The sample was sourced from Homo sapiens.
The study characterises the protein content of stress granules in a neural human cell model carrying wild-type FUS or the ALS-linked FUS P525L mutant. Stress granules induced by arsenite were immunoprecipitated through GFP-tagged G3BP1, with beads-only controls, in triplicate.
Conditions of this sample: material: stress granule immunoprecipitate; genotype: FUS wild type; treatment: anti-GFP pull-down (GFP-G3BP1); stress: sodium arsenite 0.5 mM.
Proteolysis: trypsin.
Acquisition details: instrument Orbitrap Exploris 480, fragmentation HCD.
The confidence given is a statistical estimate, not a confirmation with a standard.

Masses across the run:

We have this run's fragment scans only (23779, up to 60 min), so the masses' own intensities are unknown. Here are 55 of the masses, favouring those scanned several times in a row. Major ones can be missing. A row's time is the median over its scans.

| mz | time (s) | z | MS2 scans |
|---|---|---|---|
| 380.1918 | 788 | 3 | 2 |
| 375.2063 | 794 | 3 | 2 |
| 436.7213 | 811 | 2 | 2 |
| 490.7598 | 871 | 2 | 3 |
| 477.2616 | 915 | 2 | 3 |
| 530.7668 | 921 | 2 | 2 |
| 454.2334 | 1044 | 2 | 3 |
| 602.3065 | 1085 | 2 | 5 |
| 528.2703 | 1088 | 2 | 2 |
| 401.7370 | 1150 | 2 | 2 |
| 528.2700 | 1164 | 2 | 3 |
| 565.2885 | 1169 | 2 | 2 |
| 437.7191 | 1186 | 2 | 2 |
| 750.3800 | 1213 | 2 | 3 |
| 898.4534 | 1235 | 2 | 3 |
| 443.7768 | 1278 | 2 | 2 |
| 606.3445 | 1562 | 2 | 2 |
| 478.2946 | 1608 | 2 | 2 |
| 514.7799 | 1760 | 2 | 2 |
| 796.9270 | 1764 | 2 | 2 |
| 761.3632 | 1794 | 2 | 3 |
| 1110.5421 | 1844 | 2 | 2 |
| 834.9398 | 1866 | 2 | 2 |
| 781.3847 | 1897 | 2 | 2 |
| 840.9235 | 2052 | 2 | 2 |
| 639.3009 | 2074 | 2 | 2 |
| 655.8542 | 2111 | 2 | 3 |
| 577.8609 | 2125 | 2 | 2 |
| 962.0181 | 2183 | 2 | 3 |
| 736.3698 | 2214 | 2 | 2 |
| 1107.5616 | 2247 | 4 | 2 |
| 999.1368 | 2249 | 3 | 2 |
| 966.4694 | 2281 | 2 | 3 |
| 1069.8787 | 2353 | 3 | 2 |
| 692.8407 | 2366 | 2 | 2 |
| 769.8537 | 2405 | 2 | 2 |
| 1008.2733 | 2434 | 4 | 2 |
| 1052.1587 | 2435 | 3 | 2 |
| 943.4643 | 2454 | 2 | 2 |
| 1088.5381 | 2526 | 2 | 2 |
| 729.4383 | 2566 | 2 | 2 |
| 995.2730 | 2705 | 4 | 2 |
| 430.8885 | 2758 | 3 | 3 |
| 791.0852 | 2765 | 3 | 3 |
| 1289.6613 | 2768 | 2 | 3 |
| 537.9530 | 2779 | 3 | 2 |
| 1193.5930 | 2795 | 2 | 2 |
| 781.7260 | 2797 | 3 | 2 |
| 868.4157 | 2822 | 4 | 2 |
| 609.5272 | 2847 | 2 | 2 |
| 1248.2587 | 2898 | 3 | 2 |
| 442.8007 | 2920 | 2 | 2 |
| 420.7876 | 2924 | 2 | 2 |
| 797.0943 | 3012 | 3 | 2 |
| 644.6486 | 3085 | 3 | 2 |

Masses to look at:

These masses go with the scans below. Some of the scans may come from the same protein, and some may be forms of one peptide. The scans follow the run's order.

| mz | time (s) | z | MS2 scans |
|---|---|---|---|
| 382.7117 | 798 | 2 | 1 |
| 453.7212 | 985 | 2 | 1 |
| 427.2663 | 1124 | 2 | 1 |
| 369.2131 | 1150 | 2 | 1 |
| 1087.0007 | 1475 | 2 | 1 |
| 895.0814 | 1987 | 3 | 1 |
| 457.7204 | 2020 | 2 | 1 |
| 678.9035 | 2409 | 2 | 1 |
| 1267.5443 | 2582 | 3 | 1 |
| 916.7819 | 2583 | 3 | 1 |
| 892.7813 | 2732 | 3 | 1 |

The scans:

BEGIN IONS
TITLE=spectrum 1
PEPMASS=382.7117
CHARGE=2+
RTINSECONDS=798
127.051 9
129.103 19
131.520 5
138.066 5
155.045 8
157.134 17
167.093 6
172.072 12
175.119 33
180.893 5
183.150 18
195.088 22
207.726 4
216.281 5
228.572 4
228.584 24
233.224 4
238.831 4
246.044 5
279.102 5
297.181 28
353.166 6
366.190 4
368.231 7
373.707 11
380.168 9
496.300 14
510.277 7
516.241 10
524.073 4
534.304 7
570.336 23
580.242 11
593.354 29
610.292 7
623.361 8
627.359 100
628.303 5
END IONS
Hits:
1. GNPIHAR (75%)
Explained peaks: b2-17 at 155.045; b2 at 172.072; y1 at 175.119; y5^2+ at 297.181; y3-17 at 366.190; prec-18^2+ at 373.707; y4 at 496.300; y5 at 593.354

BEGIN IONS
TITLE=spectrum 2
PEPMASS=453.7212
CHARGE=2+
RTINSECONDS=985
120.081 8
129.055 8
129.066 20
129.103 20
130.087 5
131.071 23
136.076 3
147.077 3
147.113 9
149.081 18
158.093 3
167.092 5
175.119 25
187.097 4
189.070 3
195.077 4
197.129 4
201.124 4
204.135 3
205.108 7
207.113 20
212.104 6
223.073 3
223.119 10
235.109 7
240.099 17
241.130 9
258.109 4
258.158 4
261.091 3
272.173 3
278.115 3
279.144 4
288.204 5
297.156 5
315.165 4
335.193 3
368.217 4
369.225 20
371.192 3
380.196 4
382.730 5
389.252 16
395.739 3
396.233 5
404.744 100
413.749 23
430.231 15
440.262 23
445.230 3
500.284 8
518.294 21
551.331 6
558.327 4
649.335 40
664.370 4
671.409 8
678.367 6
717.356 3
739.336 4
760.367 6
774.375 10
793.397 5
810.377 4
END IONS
Hits:
1. EQMETIR (99%)
Explained peaks: y1-17 at 158.093; y1 at 175.119; b2-18 at 240.099; b2 at 258.109; y2 at 288.204; y6-18^2+ at 380.196; y3 at 389.252; y4-18 at 500.284; y4 at 518.294; y5 at 649.335; y6-17 at 760.367

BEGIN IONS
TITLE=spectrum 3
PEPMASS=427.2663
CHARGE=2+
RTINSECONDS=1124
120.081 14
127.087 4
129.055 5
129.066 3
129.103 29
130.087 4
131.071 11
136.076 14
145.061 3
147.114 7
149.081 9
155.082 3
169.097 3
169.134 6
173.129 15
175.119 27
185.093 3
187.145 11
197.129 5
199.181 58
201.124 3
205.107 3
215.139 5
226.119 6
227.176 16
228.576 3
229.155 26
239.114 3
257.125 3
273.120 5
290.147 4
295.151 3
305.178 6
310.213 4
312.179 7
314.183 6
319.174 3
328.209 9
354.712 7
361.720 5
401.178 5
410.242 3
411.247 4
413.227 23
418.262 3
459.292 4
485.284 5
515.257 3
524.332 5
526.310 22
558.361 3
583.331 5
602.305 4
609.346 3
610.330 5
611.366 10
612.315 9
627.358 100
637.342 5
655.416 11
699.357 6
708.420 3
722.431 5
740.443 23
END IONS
Hits:
1. LLTLTHR (99%)
Explained peaks: y1 at 175.119; int(LT-28) at 187.145; int(LT-18) at 197.129; a2 at 199.181; int(LT) at 215.139; b2 at 227.176; int(TH) at 239.114; y2-17 at 295.151; y5-18^2+ at 305.178; b3-18 at 310.213; y2 at 312.179; y5^2+ at 314.183; y6-18^2+ at 361.720; y3 at 413.227; prec-18^2+ at 418.262; y4 at 526.310; y5-18 at 609.346; y5-17 at 610.330; y5 at 627.358; y6-18 at 722.431; y6 at 740.443

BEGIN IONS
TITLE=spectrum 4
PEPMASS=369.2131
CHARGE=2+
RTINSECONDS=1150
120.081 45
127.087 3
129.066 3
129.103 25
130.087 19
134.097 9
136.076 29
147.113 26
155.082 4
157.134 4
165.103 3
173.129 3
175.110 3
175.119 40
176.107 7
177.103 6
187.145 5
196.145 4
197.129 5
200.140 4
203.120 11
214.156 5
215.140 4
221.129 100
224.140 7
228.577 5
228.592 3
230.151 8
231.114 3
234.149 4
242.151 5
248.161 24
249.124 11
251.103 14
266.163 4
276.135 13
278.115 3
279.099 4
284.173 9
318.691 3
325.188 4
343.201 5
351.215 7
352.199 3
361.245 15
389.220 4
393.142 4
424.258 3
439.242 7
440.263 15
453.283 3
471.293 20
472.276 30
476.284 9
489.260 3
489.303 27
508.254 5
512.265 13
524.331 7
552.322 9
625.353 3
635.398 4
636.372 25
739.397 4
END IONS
Hits:
1. AGFTITK (85%)
Explained peaks: imm. F at 120.081; b2 at 129.066; y1-18 at 129.103; y1-17 at 130.087; y1 at 147.113; y2-18 at 230.151; y2 at 248.161; b3 at 276.135; y3 at 361.245

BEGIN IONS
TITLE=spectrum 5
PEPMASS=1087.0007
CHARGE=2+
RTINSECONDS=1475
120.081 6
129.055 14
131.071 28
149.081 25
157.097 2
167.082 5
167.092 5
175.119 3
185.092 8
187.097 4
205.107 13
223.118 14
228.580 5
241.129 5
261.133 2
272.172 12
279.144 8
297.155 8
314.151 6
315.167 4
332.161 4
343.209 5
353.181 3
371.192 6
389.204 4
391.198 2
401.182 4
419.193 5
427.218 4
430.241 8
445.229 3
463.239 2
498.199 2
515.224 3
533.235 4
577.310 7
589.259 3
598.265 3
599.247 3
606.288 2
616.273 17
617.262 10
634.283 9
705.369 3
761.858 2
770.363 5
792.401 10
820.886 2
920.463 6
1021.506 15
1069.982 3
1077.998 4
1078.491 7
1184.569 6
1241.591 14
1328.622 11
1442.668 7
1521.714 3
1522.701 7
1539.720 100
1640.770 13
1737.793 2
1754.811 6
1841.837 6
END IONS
Hits:
1. PSFSNTPNSGYTQSQFSAPR (99%)
Explained peaks: imm. F at 120.081; a2 at 157.097; b2-18 at 167.082; y1 at 175.119; b2 at 185.092; y2 at 272.172; b3-18 at 314.151; b3 at 332.161; y3 at 343.209; a4 at 391.198; b4-18 at 401.182; b4 at 419.193; y4 at 430.241; b5-18 at 515.224; b5 at 533.235; y5 at 577.310; a6 at 606.288; b6-18 at 616.273; b6-17 at 617.262; b6 at 634.283; y6 at 705.369; y14^2+ at 770.363; y7 at 792.401; y15^2+ at 820.886; y8 at 920.463; y9 at 1021.506; prec-18^2+ at 1077.998; prec-17^2+ at 1078.491; y10 at 1184.569; y11 at 1241.591; y12 at 1328.622; y13 at 1442.668; y14-18 at 1521.714; y14-17 at 1522.701; y14 at 1539.720; y15 at 1640.770; y16-17 at 1737.793; y16 at 1754.811; y17 at 1841.837

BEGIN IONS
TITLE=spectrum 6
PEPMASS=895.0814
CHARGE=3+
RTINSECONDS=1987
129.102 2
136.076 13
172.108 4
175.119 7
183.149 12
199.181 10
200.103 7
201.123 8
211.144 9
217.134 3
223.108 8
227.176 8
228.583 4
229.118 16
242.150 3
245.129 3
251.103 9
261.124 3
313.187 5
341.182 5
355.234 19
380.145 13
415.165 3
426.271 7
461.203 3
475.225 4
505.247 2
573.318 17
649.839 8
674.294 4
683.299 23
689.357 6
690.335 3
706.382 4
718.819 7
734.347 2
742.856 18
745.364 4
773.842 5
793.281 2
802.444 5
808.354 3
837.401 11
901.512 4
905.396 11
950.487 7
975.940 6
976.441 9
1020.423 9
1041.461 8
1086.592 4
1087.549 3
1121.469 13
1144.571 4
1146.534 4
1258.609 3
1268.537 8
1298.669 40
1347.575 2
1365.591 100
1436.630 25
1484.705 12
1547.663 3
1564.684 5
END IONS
Hits:
1. VEYPIMYSTDPENGHIFNC(+57.02)IQR (99%)
Explained peaks: imm. Y at 136.076; y1 at 175.119; a2 at 201.123; b2 at 229.118; int(YPIM) at 505.247; y5 at 690.335; y12-17^2+ at 734.347; y12^2+ at 742.856; y6 at 837.401; y7 at 950.487; y16^2+ at 975.940; y16^2+ 13C at 976.441; y17^2+ at 1041.461; y8 at 1087.549; y9 at 1144.571; y19^2+ at 1146.534; y10 at 1258.609; y12 at 1484.705
Further peaks fit a co-eluting peptide: LLQAPFTDC(+57.02)GDGPMLR, charge 2, m/z 895.93; its peaks: b2 at 227.176; b3 at 355.234; b4 at 426.271; y5 at 573.318; y7 at 745.364; y8 at 905.396; y9 at 1020.423; y10 at 1121.469; y11 at 1268.537; y12 at 1365.591; y13 at 1436.630; y14 at 1564.684

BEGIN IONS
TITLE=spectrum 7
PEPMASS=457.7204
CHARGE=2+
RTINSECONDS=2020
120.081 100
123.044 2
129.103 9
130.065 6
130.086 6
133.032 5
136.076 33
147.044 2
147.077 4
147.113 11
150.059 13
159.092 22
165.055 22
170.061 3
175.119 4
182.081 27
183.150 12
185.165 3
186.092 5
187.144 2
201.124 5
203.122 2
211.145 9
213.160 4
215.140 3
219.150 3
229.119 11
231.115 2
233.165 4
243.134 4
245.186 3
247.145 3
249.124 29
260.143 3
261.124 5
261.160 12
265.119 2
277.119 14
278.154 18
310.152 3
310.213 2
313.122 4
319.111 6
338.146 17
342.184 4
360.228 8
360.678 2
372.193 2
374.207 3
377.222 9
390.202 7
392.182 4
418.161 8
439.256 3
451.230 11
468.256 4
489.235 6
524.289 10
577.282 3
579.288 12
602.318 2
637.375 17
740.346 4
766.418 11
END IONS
Hits:
1. VEYPIMY (70%)
Explained peaks: imm. Y at 136.076; y1 at 182.081; a2 at 201.124; b2 at 229.119; y2 at 313.122; b3 at 392.182; b4 at 489.235; b5 at 602.318

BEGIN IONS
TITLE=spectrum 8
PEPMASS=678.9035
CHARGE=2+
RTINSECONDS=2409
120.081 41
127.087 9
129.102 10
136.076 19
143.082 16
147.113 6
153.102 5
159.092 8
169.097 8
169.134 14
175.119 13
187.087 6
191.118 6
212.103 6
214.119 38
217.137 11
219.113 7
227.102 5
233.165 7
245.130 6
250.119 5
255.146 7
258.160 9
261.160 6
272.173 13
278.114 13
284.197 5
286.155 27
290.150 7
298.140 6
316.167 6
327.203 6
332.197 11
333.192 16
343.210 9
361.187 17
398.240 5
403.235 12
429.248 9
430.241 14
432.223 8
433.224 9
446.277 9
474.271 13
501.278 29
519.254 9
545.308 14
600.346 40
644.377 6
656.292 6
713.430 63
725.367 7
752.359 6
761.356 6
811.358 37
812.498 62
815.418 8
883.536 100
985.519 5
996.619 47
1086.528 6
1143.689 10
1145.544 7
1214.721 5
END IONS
Hits:
1. AAAFLAVLVASAPR (99%)
Explained peaks: imm. F at 120.081; b2 at 143.082; int(AP) at 169.097; y1 at 175.119; int(AF-28) at 191.118; b3 at 214.119; int(AF) at 219.113; int(FL-28) at 233.165; y2-17 at 255.146; int(FL) at 261.160; y2 at 272.173; int(LAV) at 284.197; int(AAF) at 290.150; int(AFL) at 332.197; a4 at 333.192; y3 at 343.210; b4 at 361.187; y8-17^2+ at 398.240; int(AAFL) at 403.235; y4 at 430.241; a5 at 446.277; b5 at 474.271; y5 at 501.278; b6 at 545.308; y6 at 600.346; b7 at 644.377; y7 at 713.430; y8 at 812.498; y9 at 883.536; y10 at 996.619; y11 at 1143.689; y12 at 1214.721

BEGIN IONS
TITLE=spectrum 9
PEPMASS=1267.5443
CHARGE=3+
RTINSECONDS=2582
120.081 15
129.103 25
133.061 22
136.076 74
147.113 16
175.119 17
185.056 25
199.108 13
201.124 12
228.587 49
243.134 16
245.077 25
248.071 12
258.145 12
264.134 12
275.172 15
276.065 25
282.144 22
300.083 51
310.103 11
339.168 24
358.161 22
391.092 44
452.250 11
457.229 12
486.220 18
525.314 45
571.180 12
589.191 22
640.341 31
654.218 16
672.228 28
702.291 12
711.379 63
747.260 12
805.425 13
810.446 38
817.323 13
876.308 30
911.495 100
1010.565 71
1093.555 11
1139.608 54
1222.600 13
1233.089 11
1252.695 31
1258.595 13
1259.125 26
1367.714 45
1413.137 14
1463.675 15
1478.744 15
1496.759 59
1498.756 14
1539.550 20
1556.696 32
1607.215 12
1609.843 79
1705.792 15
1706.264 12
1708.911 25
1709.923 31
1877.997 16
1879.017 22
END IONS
Hits:
1. DC(+57.02)DPTTGETDDEGYEDEYVLEDLEVTVADHIQK (99%)
Explained peaks: y1-18 at 129.103; imm. Y at 136.076; y1 at 147.113; int(PT) at 199.108; int(VT) at 201.124; int(LE) at 243.134; int(DE) at 245.077; a2 at 248.071; y2-17 at 258.145; y2 at 275.172; b2 at 276.065; int(LED) at 358.161; b3 at 391.092; int(VLED) at 457.229; int(PTTGE) at 486.220; y4 at 525.314; b5-18 at 571.180; b5 at 589.191; y5 at 640.341; b6-18 at 672.228; y6 at 711.379; b7 at 747.260; y14^2+ at 805.425; y7 at 810.446; b8 at 876.308; y8 at 911.495; y9 at 1010.565; y10 at 1139.608; y21^2+ at 1233.089; y11 at 1252.695; y12 at 1367.714; y13-18 at 1478.744; y13 at 1496.759; y14 at 1609.843; y15 at 1708.911; y15 13C at 1709.923

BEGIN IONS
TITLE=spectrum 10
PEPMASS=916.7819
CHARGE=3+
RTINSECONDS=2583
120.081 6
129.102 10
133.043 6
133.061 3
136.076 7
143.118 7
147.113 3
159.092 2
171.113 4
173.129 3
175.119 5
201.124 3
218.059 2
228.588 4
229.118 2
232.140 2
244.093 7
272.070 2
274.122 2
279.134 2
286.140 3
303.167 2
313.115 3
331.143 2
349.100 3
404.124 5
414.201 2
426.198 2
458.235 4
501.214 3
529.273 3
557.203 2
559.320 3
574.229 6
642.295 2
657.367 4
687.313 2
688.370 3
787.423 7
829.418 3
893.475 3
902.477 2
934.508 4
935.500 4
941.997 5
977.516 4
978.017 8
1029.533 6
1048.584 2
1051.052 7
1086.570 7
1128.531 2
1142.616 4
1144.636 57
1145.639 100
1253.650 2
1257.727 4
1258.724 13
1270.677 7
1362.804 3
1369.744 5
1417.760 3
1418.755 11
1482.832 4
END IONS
Hits:
1. LDC(+57.02)GMAFAGDEVLVQLLSGDKAPEGR (99%)
Explained peaks: imm. F at 120.081; imm. C(cam) at 133.043; y1 at 175.119; a2 at 201.124; b2 at 229.118; y2 at 232.140; int(AGD) at 244.093; int(C(+57.02)GM) at 349.100; y4 at 458.235; y5 at 529.273; y6 at 657.367; y8 at 829.418; y18^2+ at 941.997; y19^2+ at 977.516; y19^2+ 13C at 978.017; y10 at 1029.533; y20^2+ at 1051.052; y21^2+ at 1086.570; y11 at 1142.616; y12-17 at 1253.650; y12 at 1270.677; y13 at 1369.744; y14 at 1482.832
Further peaks fit a co-eluting peptide: GIDQC(+57.02)IPLFVEAALER, charge 2, m/z 915.97; its peaks: b2 at 171.113; b3 at 286.140; b4 at 414.201; y5 at 559.320; b5 at 574.229; b6 at 687.313; y10 at 1144.636; y11 at 1257.727; y12 at 1417.760

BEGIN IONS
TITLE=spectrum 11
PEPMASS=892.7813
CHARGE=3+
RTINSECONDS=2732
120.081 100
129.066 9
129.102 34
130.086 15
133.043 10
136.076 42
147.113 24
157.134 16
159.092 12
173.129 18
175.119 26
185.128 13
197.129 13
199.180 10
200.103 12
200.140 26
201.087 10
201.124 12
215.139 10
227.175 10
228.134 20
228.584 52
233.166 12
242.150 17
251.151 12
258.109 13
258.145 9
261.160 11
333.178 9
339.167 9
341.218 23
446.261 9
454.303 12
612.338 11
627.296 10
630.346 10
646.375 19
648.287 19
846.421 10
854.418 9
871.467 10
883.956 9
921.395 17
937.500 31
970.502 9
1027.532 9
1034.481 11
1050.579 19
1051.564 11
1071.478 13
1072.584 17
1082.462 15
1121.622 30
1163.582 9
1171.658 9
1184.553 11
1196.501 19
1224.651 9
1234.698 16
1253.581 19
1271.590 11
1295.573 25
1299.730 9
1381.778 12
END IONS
Hits:
1. IHELQDC(+57.02)DANVFIALYQSILGEK (99%)
Explained peaks: imm. F at 120.081; y1-18 at 129.102; y1-17 at 130.086; imm. C(cam) at 133.043; imm. Y at 136.076; y1 at 147.113; int(IA-28) at 157.134; int(SI-28) at 173.129; int(IA) at 185.128; int(IL-28) at 199.180; int(SI) at 201.124; int(IL) at 227.175; int(FI-28) at 233.166; int(LQ) at 242.150; b2 at 251.151; y2-18 at 258.145; int(FI) at 261.160; y3 at 333.178; y4 at 446.261; y6 at 646.375; b11^2+ at 648.287; y8 at 937.500; y9 at 1050.579; b9 at 1082.462; y10 at 1121.622; b20-18^2+ at 1163.582; b10 at 1196.501; y11 at 1234.698; b11 at 1295.573; y12 at 1381.778

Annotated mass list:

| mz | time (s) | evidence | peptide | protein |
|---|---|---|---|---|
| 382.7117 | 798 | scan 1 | GNPIHAR (uncertain) | HELZ2, if the peptide is right |
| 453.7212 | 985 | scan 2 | EQMETIR | DDX41 |
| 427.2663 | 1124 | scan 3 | LLTLTHR | MARF1 |
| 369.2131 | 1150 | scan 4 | AGFTITK | NME7 |
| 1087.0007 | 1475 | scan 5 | PSFSNTPNSGYTQSQFSAPR | CAPRIN1 |
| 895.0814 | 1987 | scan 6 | VEYPIMYSTDPENGHIFNC(+57.02)IQR | MGST3 |
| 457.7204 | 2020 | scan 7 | VEYPIMY (uncertain) | MGST3, if the peptide is right |
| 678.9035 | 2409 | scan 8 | AAAFLAVLVASAPR | B3GALT6 |
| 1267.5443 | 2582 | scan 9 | DC(+57.02)DPTTGETDDEGYEDEYVLEDLEVTVADHIQK | COPG1 |
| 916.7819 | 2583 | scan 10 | LDC(+57.02)GMAFAGDEVLVQLLSGDKAPEGR | HELZ2 |
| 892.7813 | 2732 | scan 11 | IHELQDC(+57.02)DANVFIALYQSILGEK | CEP95 |